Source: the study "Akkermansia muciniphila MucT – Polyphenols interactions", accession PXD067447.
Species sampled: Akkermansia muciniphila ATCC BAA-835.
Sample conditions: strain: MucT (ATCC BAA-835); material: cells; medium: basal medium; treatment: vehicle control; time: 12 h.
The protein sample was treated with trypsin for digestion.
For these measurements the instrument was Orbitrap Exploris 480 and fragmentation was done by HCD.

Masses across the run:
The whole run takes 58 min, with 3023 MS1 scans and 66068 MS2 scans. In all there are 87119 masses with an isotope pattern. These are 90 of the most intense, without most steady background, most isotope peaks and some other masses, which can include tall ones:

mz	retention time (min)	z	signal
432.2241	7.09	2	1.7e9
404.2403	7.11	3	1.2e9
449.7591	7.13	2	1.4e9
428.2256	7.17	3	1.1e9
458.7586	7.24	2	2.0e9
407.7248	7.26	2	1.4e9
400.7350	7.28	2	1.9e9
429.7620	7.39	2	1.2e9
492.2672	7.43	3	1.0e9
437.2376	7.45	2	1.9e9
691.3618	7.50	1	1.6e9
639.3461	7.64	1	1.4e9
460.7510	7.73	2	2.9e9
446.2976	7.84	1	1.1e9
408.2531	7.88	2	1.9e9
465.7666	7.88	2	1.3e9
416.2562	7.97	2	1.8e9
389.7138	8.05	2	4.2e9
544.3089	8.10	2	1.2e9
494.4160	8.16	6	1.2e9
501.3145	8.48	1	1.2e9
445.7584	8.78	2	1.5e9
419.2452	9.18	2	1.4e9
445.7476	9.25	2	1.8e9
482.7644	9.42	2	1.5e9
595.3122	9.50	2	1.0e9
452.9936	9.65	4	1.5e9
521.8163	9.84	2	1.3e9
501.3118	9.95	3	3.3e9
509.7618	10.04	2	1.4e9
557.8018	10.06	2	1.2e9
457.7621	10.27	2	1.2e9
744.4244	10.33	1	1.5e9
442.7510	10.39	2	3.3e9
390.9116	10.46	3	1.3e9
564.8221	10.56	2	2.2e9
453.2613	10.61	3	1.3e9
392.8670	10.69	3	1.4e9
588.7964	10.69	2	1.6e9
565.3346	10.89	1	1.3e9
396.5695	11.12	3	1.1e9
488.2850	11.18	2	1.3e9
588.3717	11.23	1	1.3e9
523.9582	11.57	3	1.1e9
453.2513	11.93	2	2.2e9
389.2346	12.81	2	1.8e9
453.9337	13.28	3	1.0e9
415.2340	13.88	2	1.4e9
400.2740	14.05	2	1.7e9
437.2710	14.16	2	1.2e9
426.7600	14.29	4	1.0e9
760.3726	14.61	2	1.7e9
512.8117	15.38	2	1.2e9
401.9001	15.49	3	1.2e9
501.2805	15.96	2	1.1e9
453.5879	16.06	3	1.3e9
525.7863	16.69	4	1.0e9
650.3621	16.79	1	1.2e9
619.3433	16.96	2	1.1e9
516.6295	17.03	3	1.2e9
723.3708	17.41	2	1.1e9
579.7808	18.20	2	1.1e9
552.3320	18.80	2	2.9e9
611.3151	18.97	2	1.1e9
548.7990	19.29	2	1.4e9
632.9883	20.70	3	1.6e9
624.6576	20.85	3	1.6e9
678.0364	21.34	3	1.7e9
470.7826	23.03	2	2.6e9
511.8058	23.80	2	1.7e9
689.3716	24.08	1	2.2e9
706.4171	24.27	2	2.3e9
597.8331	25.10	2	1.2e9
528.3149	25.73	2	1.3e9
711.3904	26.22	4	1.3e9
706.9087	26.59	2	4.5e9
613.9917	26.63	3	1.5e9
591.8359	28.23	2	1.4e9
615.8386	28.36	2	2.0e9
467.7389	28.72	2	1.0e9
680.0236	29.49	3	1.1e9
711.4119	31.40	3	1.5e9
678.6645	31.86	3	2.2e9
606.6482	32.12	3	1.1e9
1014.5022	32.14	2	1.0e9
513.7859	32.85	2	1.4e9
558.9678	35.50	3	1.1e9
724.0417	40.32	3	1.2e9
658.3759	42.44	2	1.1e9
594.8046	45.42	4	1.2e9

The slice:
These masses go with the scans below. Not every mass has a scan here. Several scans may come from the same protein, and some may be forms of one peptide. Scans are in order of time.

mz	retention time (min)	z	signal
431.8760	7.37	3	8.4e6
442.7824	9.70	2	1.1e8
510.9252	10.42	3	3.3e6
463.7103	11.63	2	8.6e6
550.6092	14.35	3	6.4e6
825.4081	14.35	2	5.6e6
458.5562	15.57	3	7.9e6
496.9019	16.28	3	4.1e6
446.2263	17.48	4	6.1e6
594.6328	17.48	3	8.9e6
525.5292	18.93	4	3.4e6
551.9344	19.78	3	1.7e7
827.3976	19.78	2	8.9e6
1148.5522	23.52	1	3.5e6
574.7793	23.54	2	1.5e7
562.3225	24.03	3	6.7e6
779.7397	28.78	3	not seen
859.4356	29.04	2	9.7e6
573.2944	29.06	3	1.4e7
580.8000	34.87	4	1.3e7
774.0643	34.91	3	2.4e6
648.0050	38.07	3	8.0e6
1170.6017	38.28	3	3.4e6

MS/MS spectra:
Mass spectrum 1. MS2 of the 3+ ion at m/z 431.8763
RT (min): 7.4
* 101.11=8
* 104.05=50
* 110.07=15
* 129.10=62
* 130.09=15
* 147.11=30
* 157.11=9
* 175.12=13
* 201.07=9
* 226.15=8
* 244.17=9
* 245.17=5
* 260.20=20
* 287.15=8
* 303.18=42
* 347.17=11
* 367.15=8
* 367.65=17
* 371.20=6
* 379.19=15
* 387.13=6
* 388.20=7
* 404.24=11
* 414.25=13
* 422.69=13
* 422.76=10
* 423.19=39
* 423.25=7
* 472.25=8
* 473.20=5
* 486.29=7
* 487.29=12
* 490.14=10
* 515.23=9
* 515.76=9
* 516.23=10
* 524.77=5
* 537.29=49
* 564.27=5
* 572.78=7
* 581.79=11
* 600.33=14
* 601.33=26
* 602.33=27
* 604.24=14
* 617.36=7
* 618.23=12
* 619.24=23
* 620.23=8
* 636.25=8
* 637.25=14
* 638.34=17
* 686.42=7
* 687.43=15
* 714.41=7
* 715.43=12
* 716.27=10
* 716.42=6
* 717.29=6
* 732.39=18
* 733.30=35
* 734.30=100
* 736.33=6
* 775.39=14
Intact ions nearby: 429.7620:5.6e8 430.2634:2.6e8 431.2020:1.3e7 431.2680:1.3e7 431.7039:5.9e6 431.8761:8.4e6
Peak identities: y1 +R 175.12, y5 537.29, y7 +HT 775.39, y7^2 388.20, y10^2 +SSV 524.77, y11^2 +N 581.79, y1-18 157.11, y7-18^2 379.19, y9-18^2 472.25, y10-18^2 515.76, y11-18^2 572.78, immonium M 104.05, immonium H 110.07
Possible sequences:
- MNSSVHTPGHAR (prob. 0.99)

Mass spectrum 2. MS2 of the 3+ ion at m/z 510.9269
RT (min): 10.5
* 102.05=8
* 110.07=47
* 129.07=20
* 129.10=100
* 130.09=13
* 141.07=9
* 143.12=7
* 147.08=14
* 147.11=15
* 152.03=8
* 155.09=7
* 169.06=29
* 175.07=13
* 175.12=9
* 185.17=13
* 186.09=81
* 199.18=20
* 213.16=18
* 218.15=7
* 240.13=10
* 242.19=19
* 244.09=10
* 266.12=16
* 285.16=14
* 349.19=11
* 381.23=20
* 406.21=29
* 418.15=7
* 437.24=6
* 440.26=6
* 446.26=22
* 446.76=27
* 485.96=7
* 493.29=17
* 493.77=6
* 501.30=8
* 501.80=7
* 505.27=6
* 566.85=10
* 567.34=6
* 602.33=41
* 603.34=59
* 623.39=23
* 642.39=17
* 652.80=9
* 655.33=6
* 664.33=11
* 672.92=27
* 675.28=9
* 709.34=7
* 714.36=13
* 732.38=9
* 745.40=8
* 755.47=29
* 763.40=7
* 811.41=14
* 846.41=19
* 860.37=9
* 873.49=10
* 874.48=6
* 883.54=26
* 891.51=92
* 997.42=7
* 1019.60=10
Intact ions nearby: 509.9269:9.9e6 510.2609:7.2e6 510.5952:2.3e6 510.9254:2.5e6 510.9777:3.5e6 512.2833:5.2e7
Peak identities: y1 +R 175.12, y6 675.28, y8 +NA 860.37, y9 +H 997.42, y12^2 +AVH 652.80, y13^2 +L 709.34, a2 199.18, immonium H 110.07
Possible sequences:
- LLAVHHNAPDCNAR (prob. 0.90)

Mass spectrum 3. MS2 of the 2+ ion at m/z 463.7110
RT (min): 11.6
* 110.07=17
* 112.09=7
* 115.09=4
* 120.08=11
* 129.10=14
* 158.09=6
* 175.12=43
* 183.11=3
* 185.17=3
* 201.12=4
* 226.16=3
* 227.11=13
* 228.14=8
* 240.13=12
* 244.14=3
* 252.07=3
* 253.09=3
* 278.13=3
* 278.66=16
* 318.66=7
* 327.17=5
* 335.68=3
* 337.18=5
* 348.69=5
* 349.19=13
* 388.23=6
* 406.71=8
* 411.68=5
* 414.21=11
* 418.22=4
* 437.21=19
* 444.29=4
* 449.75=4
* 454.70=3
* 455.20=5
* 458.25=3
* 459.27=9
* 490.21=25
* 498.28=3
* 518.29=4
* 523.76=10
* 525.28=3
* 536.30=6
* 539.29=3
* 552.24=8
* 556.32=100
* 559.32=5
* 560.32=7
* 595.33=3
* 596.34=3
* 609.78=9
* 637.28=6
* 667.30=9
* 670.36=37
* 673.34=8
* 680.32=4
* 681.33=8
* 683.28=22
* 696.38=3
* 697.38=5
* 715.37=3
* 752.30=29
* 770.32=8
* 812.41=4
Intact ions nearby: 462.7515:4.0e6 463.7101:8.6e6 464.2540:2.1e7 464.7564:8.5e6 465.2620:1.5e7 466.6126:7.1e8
Peak identities: y1 +R 175.12, y3 +FD 437.21, y4 +D 552.24, y5 +M 683.28, b2 +SR 244.14, b4 +MD 490.21, b5 +F 637.28, b6 +D 752.30, y1-17 158.09, y6-17^2 411.68, b2-17 227.11, parent-18^2 454.70, parent-17^2 455.20, immonium R-17 112.09, immonium F 120.08
Possible sequences:
- SRMDFDR (prob. 0.99)

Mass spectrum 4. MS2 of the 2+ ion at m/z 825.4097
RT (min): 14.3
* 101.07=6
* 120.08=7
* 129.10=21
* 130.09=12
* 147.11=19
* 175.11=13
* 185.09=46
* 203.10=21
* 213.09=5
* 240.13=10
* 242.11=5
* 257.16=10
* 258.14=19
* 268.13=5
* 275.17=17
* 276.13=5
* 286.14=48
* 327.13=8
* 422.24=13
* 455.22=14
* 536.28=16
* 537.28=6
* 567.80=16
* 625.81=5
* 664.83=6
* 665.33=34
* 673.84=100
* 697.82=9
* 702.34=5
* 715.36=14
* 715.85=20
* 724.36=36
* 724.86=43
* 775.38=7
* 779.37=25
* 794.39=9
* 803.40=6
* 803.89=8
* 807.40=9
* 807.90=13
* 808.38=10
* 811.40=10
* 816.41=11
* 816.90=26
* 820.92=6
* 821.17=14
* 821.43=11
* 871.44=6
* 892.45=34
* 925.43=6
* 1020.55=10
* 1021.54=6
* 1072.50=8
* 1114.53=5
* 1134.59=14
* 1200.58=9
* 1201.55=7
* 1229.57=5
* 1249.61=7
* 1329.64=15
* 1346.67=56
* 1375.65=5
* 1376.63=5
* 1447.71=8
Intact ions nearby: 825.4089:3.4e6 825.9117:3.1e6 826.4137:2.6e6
Peak identities: y1 +K 147.11, y2 +Q 275.17, y3 +F 422.24, y4 +N 536.28, y5 +E 665.33, y6 +N 779.37, y7 +L 892.45, y8 +K 1020.55, y9 +N 1134.59, y9^2 567.80, y10 +D 1249.61, y11 +P 1346.67, y11^2 673.84, y12 +T 1447.71, y12^2 724.36, b2 +TT 203.10, b8 871.44, b10 +NE 1114.53, b12 +NF 1375.65, y1-18 129.10, y1-17 130.09, y2-18 257.16, y2-17 258.14, y11-17 1329.64, y12-18^2 715.36, y12-17^2 715.85, b2-18 185.09, b3-18 286.14, a2 175.11, parent-18^2 816.41, parent-17^2 816.90, internal-PD 213.09, internal-FQ 276.13, internal-PDN 327.13, internal-PDNK 455.22, immonium Q 101.07, immonium F 120.08, y12^2 13C 724.86
Possible sequences:
- TTTPDNKLNENFQK (prob. 0.99)

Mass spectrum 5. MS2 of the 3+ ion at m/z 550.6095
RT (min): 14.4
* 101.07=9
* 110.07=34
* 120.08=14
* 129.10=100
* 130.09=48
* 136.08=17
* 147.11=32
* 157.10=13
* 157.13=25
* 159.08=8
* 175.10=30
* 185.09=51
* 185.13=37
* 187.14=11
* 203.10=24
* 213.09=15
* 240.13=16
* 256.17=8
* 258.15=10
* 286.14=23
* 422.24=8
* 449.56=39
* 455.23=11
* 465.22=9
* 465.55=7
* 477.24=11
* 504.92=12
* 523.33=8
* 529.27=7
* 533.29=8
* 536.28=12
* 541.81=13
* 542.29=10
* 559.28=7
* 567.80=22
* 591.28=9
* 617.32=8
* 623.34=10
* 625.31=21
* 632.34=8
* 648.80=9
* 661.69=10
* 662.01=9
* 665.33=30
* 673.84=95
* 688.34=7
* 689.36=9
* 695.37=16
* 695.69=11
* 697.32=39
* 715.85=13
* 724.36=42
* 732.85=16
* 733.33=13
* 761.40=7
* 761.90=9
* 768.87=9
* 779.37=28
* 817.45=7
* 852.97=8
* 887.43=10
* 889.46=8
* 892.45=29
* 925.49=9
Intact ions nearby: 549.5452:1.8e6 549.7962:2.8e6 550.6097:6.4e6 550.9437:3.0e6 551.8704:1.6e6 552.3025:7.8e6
Same neutral mass as scan 4, in a different charge state and at about the same time. Recurring here: that scan's y3, y4, y5, y6, y7, y9^2, y11^2 and y12^2.
Peak identities: y1 +K 147.11, y3 +FQ 422.24, y4 +N 536.28, y5 +E 665.33, y6 +N 779.37, y7 +L 892.45, y9^2 +NK 567.80, y10^2 +D 625.31, y11^2 +P 673.84, y11^3 449.56, y12^2 +T 724.36, b2 +TT 203.10, y1-18 129.10, y1-17 130.09, y2-17 258.15, y9-17^2 559.28, y12-17^2 715.85, b2-18 185.09, b3-18 286.14, a2 175.10, internal-PD 213.09, internal-PDNK 455.23, immonium Q 101.07, immonium F 120.08
Possible sequences:
- TTTPDNKLNENFQK (prob. 0.99)

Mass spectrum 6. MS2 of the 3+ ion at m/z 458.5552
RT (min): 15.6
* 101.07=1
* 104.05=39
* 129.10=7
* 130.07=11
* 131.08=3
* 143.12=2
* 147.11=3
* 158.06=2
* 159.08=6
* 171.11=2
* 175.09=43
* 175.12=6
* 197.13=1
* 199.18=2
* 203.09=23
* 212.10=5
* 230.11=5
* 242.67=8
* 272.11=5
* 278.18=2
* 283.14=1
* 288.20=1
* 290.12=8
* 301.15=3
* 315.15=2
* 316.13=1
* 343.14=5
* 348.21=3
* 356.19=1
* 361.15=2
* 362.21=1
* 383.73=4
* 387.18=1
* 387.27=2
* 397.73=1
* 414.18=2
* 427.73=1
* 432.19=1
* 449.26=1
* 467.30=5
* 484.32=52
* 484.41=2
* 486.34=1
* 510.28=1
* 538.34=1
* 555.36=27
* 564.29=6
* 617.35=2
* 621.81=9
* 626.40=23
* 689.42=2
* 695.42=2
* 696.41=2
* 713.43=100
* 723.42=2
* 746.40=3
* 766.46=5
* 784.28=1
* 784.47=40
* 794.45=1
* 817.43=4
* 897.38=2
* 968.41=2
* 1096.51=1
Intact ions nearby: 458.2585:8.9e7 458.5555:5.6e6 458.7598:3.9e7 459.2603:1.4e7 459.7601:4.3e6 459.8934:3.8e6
Peak identities: y1 +K 147.11, y9^2 564.29, y10^2 +D 621.81, y1-18 129.10, immonium M 104.05
Possible sequences:
- MDFDRAYEAKK (prob. 0.35)
Likely also present: MASAAPVIR, charge 2, m/z 458.26; its peaks: y1 175.12, b2 203.09, y2 288.20, b3 290.12, b4 361.15, y3 387.27, b5 432.19, y4 484.32, y5 555.36, y6 626.40, y7 713.43, y8 784.47

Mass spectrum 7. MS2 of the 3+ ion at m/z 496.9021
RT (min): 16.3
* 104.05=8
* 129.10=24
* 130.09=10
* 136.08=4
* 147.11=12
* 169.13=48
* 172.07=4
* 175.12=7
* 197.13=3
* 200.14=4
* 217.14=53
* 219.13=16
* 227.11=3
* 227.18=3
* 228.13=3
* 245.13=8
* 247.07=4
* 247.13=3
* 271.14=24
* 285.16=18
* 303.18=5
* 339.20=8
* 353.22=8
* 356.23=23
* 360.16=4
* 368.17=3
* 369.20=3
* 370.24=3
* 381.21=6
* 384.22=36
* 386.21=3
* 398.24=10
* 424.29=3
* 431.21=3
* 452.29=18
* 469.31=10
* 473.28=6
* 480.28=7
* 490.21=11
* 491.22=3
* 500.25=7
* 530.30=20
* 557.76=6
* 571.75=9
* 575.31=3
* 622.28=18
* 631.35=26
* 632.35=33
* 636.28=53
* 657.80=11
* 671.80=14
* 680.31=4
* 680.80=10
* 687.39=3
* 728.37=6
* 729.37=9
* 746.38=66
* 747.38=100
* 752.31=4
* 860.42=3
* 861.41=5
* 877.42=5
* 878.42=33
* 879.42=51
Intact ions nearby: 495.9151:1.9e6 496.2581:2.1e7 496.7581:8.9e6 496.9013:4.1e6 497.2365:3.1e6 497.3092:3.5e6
Peak identities: y1 +K 147.11, y6^2 369.20, y8^2 +FD 500.25, y9^2 +D 557.76, b4 490.21, b6 +FD 752.31, b9^2 +RAY 571.75, b10^2 +E 636.28, b11^2 +A 671.80, y1-18 129.10, y1-17 130.09, y2-18 200.14, b2-17 227.11, parent-17^3 491.22, immonium M 104.05, immonium Y 136.08
Possible sequences:
- SRMDFDRAYEAK (prob. 0.99)
Likely also present: IMDTGGIGAR, charge 2, m/z 495.76; its peaks: y1 175.12, b2 245.13, y3 303.18, b3 360.16, y5 473.28, y6 530.30, y7 631.35, y8 746.38, y9 877.42

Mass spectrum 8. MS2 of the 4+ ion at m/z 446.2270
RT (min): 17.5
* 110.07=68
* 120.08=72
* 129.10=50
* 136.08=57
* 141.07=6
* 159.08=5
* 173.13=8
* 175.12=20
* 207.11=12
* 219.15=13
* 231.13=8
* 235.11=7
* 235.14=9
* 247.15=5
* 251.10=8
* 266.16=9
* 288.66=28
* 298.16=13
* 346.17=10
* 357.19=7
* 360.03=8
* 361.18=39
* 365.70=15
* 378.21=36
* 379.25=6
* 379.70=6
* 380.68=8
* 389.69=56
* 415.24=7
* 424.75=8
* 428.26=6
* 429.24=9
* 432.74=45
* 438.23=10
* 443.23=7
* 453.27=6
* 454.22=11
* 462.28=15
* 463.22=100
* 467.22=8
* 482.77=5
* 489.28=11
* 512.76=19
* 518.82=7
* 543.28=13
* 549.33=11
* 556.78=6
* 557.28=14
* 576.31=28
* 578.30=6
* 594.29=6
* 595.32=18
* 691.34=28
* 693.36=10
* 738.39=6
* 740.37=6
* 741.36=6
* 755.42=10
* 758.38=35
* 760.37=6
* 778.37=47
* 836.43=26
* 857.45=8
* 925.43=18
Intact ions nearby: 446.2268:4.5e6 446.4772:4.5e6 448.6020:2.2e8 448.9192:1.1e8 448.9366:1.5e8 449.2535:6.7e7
Peak identities: y1 +R 175.12, y3 +GE 361.18, y4 +K 489.28, y5 +S 576.31, y5^2 288.66, y6 +D 691.34, y6^2 346.17, y7 +S 778.37, y7^2 389.69, y8 +F 925.43, y8^2 463.22, y9^2 +V 512.76, y10^2 +Y 594.29, b2 +KH 266.16, b3 +I 379.25, b5 +TD 595.32, b5^2 298.16, b6 +Y 758.38, b6^2 379.70, b7 +V 857.45, y7-18 760.37, y7-18^2 380.68, y8-18^2 454.22, b6-18 740.37, b6-17 741.36, internal-VF-28 219.15, internal-VF 247.15, internal-HITD 467.22, immonium H 110.07, immonium F 120.08, immonium Y 136.08
Possible sequences:
- KHITDYVFSDSKGER (prob. 0.99)

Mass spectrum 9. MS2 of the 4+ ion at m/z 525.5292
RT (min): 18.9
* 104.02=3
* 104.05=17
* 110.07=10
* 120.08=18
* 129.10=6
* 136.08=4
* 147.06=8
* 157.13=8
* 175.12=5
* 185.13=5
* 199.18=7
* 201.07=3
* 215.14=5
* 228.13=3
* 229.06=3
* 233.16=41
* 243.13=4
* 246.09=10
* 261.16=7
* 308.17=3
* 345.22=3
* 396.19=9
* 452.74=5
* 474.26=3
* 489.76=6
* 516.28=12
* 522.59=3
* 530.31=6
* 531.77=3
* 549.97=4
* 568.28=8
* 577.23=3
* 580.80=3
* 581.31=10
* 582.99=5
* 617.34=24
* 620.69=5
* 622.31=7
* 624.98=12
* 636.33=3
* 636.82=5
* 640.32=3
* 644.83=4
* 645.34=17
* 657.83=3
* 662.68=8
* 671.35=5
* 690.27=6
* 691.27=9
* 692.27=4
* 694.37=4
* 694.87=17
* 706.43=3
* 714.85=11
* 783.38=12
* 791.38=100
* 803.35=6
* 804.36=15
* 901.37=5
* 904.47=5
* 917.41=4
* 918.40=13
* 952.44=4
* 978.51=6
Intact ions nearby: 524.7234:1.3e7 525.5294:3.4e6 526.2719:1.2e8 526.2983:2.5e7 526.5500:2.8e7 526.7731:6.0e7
Peak identities: y1 +R 175.12, y3 +GL 345.22, y9^2 516.28, y11^2 +PD 622.31, y12^2 +A 657.83, y13^2 +N 714.85, y14^2 +H 783.38, y14^3 522.59, y15^3 +H 568.28, y17^3 +AV 624.98, y18^3 +L 662.68, a2 199.18, immonium H 110.07
Possible sequences:
- LLAVHHNAPDCNARLEGLR (prob. 0.99)

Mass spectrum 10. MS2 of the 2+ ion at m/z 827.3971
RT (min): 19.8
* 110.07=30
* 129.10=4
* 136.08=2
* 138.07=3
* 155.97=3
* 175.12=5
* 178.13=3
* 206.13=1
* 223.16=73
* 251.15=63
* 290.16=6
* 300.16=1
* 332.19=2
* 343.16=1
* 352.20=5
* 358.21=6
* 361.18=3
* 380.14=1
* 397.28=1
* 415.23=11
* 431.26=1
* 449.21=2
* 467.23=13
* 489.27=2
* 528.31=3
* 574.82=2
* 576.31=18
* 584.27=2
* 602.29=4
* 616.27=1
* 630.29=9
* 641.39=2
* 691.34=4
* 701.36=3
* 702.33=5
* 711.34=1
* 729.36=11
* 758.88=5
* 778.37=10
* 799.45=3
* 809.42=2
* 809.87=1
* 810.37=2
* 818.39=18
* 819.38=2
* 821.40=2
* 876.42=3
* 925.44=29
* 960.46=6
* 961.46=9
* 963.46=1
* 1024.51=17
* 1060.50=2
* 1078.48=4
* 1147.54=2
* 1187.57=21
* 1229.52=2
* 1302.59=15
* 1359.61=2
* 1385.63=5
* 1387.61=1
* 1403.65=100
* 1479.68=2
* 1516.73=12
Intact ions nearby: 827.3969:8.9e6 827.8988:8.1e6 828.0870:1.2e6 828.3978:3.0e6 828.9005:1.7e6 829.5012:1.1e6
Relative to scan 8, this peptide measures about 128.10 Da lighter. The peaks in common include that scan's y1, y3, y4, y5, y6, y7 and y8. Moved by the same mass: that scan's b3 to 251.15 (b2 here), b5 to 467.23 (b4 here), b6 to 630.29 (b5 here), b7 to 729.36 (b6 here).
Peak identities: y1 +R 175.12, y3 +GE 361.18, y4 +K 489.27, y5 +S 576.31, y6 +D 691.34, y7 +S 778.37, y8 +F 925.44, y9 +V 1024.51, y10 +Y 1187.57, y11 +D 1302.59, y12 +T 1403.65, y12^2 702.33, y13 +I 1516.73, y13^2 758.88, b2 +HI 251.15, b3 +T 352.20, b4 +D 467.23, b5 +Y 630.29, b6 +V 729.36, b7 +F 876.42, b8 +S 963.46, b9 +D 1078.48, b13 1479.68, y12-18 1385.63, b4-18 449.21, b6-18 711.34, a2 223.16, a5 602.29, a6 701.36, parent-18^2 818.39, immonium H 110.07, immonium Y 136.08
Possible sequences:
- HITDYVFSDSKGER (prob. 0.99)

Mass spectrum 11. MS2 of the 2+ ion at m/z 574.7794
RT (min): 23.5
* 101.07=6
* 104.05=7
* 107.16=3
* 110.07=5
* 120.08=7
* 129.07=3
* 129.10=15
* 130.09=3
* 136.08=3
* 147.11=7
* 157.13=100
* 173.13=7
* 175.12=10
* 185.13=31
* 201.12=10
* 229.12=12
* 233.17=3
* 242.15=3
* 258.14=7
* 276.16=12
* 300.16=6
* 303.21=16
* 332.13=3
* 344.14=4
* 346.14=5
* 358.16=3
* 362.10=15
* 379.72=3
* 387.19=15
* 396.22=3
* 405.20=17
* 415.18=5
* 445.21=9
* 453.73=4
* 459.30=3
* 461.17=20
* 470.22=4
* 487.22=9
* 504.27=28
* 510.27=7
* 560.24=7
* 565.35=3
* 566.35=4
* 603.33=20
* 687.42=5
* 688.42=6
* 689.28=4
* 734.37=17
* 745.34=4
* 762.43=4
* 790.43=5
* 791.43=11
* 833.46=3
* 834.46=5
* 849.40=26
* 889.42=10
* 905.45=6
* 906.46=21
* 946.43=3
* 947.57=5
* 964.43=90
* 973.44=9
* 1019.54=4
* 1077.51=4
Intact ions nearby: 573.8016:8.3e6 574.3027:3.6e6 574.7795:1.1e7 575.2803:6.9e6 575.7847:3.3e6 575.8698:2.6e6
Peak identities: y1 +K 147.11, y2 +E 276.16, y3 +E 405.20, y4 +V 504.27, y5 +V 603.33, y6 +M 734.37, y7 +D 849.40, y8 +D 964.43, y9 +L 1077.51, b2 +AL 185.13, b3 +D 300.16, b4 +D 415.18, y1-18 129.10, y1-17 130.09, y2-18 258.14, y3-18 387.19, a2 157.13, internal-LD-28 201.12, internal-LD 229.12, internal-LDD 344.14, internal-DMV 346.14, internal-VEE 358.16, internal-DDM 362.10, internal-DMVV 445.21, internal-DDMV 461.17, immonium M 104.05
Possible sequences:
- ALDDMVVEEK (prob. 0.99)
Likely also present: GALDCLGVDKR, charge 2, m/z 573.80; its peaks: b2 129.07, y1 175.12, b3 242.15, y2 303.21, y6 687.42, y7 790.43, y8 905.45

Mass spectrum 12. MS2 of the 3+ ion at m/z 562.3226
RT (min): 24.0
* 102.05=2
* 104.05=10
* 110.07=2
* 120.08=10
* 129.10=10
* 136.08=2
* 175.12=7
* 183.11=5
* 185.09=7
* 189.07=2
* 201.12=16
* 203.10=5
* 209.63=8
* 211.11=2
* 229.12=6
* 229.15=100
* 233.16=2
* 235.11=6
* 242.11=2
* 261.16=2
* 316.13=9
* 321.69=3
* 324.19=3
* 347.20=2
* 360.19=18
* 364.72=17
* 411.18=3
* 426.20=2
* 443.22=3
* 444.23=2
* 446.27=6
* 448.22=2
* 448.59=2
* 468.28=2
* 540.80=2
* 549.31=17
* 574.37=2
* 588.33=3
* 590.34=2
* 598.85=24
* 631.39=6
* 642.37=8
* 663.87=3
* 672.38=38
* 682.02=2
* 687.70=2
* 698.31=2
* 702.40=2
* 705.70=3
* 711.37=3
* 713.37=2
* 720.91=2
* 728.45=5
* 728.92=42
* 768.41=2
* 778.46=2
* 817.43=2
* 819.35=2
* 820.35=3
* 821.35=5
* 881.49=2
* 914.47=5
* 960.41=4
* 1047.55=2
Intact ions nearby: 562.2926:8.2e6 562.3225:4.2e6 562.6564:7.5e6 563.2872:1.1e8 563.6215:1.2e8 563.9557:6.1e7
Peak identities: y1 +R 175.12, y5 642.37, y5^2 321.69, y9^2 549.31, y10^2 +V 598.85, y11^2 +F 672.38, y11^3 448.59, y12^2 +L 728.92, y13^2 +V 778.46, b2 +EV 229.12, y9-17^2 540.80, y10-17^2 590.34, y11-17^2 663.87, b2-18 211.11, b3-18 324.19, a1 102.05, a2 201.12, immonium F 120.08
Possible sequences:
- EVLFVGRLEPNQKR (prob. 0.99)
Likely also present: DFSYKFGDPGKVTAR, charge 3, m/z 563.29; its peaks: y3 347.20, y4 446.27, y5 574.37, y6 631.39, y7 728.45, b8 960.41

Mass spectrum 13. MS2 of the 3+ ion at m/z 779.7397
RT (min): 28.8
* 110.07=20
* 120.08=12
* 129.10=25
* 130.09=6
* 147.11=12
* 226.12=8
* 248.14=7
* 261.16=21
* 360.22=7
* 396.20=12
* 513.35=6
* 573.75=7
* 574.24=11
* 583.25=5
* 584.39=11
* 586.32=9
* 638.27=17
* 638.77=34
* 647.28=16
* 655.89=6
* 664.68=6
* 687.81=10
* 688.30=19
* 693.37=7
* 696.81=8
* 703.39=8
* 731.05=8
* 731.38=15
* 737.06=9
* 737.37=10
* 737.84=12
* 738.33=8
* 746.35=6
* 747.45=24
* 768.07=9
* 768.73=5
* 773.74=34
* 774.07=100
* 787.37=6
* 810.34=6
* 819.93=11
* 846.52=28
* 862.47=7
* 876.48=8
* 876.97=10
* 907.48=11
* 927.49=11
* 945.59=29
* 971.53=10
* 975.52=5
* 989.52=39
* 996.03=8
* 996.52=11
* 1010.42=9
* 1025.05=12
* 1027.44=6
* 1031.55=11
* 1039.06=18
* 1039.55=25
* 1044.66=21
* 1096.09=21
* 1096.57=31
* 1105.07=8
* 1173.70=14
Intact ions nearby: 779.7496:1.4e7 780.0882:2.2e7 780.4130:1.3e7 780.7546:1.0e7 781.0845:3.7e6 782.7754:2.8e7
Peak identities: y4 513.35, y5 +A 584.39, y6 +Y 747.45, y7 +V 846.52, y8 +V 945.59, y9 +V 1044.66, y10 +E 1173.70, y11^2 +H 655.89, y16^2 927.49, y17^2 +H 996.03, y18^2 +A 1031.55, y19^2 +F 1105.07, b9 1027.44, b11^2 +HE 647.28, b12^2 +V 696.81, b13^2 +V 746.35, y19-18^2 1096.09, y19-17^2 1096.57, b7-17 810.34, b9-17 1010.42, b10-18^2 573.75, b10-17^2 574.24, b11-18^2 638.27, b11-17^2 638.77, b12-18^2 687.81, b12-17^2 688.30, b13-17^2 737.84, b14-17^2 787.37, a2 248.14, parent-18^3 773.74, parent-17^3 774.07, immonium H 110.07, immonium F 120.08
Possible sequences:
- QFAHDLDEAHEVVVYAKLPR (prob. 0.99)

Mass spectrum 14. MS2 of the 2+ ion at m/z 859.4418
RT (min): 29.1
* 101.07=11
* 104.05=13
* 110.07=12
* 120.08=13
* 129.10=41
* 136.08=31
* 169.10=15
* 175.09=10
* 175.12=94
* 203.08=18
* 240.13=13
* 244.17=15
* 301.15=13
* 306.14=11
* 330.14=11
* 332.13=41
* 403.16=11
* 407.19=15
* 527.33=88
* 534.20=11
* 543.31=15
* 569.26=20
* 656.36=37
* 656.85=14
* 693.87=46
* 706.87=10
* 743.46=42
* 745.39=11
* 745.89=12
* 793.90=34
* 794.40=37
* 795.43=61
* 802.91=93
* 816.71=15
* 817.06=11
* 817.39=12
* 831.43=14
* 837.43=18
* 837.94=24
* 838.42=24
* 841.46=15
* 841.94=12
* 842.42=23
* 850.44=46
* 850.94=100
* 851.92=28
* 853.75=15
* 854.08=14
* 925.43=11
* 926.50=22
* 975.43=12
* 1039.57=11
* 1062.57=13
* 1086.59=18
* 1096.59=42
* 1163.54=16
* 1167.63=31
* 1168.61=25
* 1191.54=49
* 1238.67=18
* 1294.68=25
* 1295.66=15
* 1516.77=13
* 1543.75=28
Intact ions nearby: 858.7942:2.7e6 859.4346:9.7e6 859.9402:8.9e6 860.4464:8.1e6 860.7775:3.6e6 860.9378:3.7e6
Peak identities: y1 +R 175.12, y5 527.33, y6 +E 656.36, y13^2 693.87, y15^2 +AE 793.90, b2 +MA 203.08, b3 +E 332.13, b5 +MA 534.20, b11 1191.54, b15 1543.75, y8-17 926.50, y9-17 1039.57, y10-17 1096.59, y11-17 1167.63, y12-17 1238.67, a2 175.09, a11 1163.54, parent-18^2 850.44, internal-PAA 240.13, internal-AEMA 403.16, immonium M 104.05, y15^2 13C 794.40
Possible sequences:
- MAEMAAGLMREPAALR (prob. 0.90)

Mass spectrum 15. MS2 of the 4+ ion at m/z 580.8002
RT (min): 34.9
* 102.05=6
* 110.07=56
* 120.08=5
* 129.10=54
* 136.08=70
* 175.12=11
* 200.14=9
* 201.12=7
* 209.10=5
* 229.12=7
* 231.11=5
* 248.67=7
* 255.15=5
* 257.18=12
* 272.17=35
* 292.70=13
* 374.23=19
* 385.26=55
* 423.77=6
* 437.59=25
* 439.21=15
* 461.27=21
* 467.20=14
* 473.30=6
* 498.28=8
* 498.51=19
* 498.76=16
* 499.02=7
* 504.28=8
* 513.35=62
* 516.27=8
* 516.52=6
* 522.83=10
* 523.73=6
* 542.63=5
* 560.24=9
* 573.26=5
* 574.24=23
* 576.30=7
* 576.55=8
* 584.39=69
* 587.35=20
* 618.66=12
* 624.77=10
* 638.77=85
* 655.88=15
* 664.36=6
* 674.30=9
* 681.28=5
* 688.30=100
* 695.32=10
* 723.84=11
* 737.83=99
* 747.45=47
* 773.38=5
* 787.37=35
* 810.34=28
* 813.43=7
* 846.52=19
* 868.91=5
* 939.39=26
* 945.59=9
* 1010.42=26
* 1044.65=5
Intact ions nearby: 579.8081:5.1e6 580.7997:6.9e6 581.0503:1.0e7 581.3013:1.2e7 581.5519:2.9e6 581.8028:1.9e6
Against scan 13, the neutral mass is about 17.03 Da lighter. Shared peaks include that scan's y4, y5, y6, y7, y8, y9 and y11^2. Moved by the same mass, divided by the ion's charge: scan 13's b9 to 1010.42, b11^2 to 638.77, b12^2 to 688.30, b13^2 to 737.83.
Peak identities: y1 +R 175.12, y2 +P 272.17, y3 +L 385.26, y4 +K 513.35, y4^2 257.18, y5 +A 584.39, y5^2 292.70, y6 +Y 747.45, y6^2 374.23, y7 +V 846.52, y7^2 423.77, y8 +V 945.59, y8^2 473.30, y9 +V 1044.65, y9^2 522.83, y10^2 +E 587.35, y11^2 +H 655.88, y11^3 437.59, y12^3 +A 461.27, y13^3 +E 504.28, y14^2 +D 813.43, y14^3 542.63, y16^3 +DL 618.66, y17^3 +H 664.36, y17^4 498.51, y18^4 +A 516.27, b4 467.20, b6 +DL 695.32, b7 +D 810.34, b8 +E 939.39, b9 +A 1010.42, b10^2 +H 574.24, b11^2 +E 638.77, b12^2 +V 688.30, b13^2 +V 737.83, b14^2 +V 787.37, b15^2 +Y 868.91, y2-17 255.15, y4-17^2 248.67, a2 231.11, a4 439.21, parent-18^4 576.30, parent-17^4 576.55, internal-AK 200.14, internal-DL-28 201.12, internal-AH 209.10, internal-DL 229.12, immonium E 102.05, immonium H 110.07, immonium F 120.08, immonium Y 136.08, y17^4 13C 498.76, y18^4 13C 516.52
Possible sequences:
- (-17.03)-QFAHDLDEAHEVVVYAKLPR (prob. 0.99)

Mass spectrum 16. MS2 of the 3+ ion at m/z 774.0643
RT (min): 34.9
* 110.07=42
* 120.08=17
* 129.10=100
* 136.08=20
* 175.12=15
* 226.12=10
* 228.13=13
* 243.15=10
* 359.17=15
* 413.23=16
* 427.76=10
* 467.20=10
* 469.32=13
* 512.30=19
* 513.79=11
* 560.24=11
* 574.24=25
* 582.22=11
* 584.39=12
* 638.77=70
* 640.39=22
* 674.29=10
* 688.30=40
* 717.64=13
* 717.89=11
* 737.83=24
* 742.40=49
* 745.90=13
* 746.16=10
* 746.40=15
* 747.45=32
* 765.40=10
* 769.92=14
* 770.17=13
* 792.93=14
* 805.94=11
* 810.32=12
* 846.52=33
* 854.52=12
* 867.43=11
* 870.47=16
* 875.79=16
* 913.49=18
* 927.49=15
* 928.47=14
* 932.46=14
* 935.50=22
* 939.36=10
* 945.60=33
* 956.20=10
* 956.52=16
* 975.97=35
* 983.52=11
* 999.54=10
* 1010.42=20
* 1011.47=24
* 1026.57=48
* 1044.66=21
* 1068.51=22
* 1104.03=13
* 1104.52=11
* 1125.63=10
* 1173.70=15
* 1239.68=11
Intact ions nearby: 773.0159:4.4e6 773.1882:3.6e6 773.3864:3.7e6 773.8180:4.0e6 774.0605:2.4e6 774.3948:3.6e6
Same neutral mass as scan 15, in a different charge state and at about the same time. The peaks in common include scan 15's b12^2, b13^2, y1, y5, y6, y7, y8 and y9.
Peak identities: y1 +R 175.12, y5 584.39, y6 +Y 747.45, y7 +V 846.52, y8 +V 945.60, y9 +V 1044.66, y10 +E 1173.70, y16^2 927.49, b4 467.20, b5 +D 582.22, b9 1010.42, b10^2 +H 574.24, b11^2 +E 638.77, b12^2 +V 688.30, b13^2 +V 737.83, immonium H 110.07, immonium F 120.08, immonium Y 136.08
Possible sequences:
- (-17.03)-QFAHDLDEAHEVVVYAKLPR (prob. 0.99)

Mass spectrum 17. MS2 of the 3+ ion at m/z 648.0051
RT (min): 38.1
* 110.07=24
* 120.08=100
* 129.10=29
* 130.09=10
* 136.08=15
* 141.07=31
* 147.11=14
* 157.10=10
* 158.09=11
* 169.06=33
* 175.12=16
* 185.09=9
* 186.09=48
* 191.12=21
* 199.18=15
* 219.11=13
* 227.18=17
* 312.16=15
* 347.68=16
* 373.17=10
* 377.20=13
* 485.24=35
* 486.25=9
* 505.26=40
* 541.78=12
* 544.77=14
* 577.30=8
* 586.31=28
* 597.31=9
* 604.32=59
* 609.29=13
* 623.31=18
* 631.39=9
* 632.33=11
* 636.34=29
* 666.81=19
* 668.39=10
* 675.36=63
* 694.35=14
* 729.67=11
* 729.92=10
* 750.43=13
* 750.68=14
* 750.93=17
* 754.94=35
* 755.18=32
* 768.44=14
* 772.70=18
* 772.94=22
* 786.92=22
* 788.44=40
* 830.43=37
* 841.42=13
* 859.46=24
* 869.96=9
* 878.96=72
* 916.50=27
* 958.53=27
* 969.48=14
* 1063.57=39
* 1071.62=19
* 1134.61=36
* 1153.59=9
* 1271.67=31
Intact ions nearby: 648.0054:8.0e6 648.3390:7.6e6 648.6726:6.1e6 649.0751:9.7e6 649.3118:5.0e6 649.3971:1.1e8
Peak identities: y1 +R 175.12, y3 +MA 377.20, y4 +Q 505.26, y5 +V 604.32, y6 +A 675.36, y7 +L 788.44, y8 +Q 916.50, y9 +F 1063.57, y10 +A 1134.61, y11 +H 1271.67, y11^2 636.34, y14^2 +STI 786.92, y15^2 +S 830.43, y16^2 +P 878.96, y16^3 586.31, b2 +AN 186.09, y16-18^2 869.96, b2-17 169.06, a2 158.09, internal-PS-28 157.10, internal-PS 185.09, internal-AF-28 191.12, internal-AF 219.11, internal-PSST 373.17, internal-PSSTI 486.25, internal-PSSTIH 623.31, immonium H 110.07, immonium F 120.08
Possible sequences:
- ANPSSTIHAFQLAVQMAR (prob. 0.99)

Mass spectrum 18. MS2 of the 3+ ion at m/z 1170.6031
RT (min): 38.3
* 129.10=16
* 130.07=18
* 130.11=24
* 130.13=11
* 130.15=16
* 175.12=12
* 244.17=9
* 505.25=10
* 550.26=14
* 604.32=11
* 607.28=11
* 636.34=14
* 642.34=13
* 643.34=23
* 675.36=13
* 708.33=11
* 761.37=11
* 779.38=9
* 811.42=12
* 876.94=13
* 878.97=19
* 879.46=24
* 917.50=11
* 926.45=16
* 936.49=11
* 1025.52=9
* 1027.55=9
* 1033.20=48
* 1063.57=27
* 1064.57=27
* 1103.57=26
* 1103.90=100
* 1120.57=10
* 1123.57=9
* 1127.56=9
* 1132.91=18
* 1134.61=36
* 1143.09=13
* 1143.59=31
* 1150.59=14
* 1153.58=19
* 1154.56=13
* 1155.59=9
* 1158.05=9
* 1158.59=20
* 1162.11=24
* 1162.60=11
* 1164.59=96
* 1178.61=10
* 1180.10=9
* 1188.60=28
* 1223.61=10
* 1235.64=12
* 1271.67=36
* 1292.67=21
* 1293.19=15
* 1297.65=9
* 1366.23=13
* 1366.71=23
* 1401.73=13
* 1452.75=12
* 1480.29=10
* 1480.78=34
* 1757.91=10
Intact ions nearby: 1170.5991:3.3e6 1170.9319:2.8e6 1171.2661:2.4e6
Peak identities: none made
Possible sequences: no confident match

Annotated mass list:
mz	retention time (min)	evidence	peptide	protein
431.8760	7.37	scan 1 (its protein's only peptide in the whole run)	MNSSVHTPGHAR	MFS transporter (B2UQP7) (rests on one peptide)
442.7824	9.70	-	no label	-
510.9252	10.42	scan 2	LLAVHHNAPDCNAR	Glycosyl transferase group 1 (B2UPM1)
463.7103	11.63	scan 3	SRMDFDR	Type III restriction protein res subunit (B2ULF6)
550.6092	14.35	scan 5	TTTPDNKLNENFQK	Type III restriction protein res subunit (B2ULF6)
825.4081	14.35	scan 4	TTTPDNKLNENFQK	Type III restriction protein res subunit (B2ULF6)
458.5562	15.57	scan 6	MDFDRAYEAKK (only a guess)	Type III restriction protein res subunit (B2ULF6), if the peptide is right
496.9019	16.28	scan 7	SRMDFDRAYEAK	Type III restriction protein res subunit (B2ULF6)
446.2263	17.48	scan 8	KHITDYVFSDSKGER	Type III restriction protein res subunit (B2ULF6)
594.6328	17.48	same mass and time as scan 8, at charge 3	KHITDYVFSDSKGER	Type III restriction protein res subunit (B2ULF6)
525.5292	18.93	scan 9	LLAVHHNAPDCNARLEGLR	Glycosyl transferase group 1 (B2UPM1)
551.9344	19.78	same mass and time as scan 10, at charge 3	HITDYVFSDSKGER	Type III restriction protein res subunit (B2ULF6)
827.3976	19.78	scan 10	HITDYVFSDSKGER	Type III restriction protein res subunit (B2ULF6)
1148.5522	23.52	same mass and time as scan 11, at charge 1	ALDDMVVEEK	Type III restriction protein res subunit (B2ULF6)
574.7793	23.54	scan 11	ALDDMVVEEK	Type III restriction protein res subunit (B2ULF6)
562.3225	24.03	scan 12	EVLFVGRLEPNQKR	Glycosyl transferase group 1 (B2UPM1)
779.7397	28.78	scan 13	QFAHDLDEAHEVVVYAKLPR	Type III restriction protein res subunit (B2ULF6)
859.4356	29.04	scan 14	MAEMAAGLMREPAALR	Glycosyl transferase group 1 (B2UPM1)
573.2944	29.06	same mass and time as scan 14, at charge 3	MAEMAAGLMREPAALR	Glycosyl transferase group 1 (B2UPM1)
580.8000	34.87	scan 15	(-17.03)-QFAHDLDEAHEVVVYAKLPR	Type III restriction protein res subunit (B2ULF6)
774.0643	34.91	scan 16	(-17.03)-QFAHDLDEAHEVVVYAKLPR	Type III restriction protein res subunit (B2ULF6)
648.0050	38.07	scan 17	ANPSSTIHAFQLAVQMAR	4-hydroxythreonine-4-phosphate dehydrogenase (B2UL26)
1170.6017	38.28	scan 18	no label	-

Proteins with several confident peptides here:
- Scans 2, 9, 12 and 14: 4 peptides of Glycosyl transferase group 1 (Amuc_2090, B2UPM1). These scans cover residues 109-127, 214-227 and 345-360 of its 391 residues.
- Scans 3, 4, 5, 7, 8, 10, 11, 13, 15 and 16: 7 peptides of Type III restriction protein res subunit (Amuc_1522, B2ULF6). These scans cover residues 700-723 and 879-925 of its 1008 residues. Scan 6 may belong here too.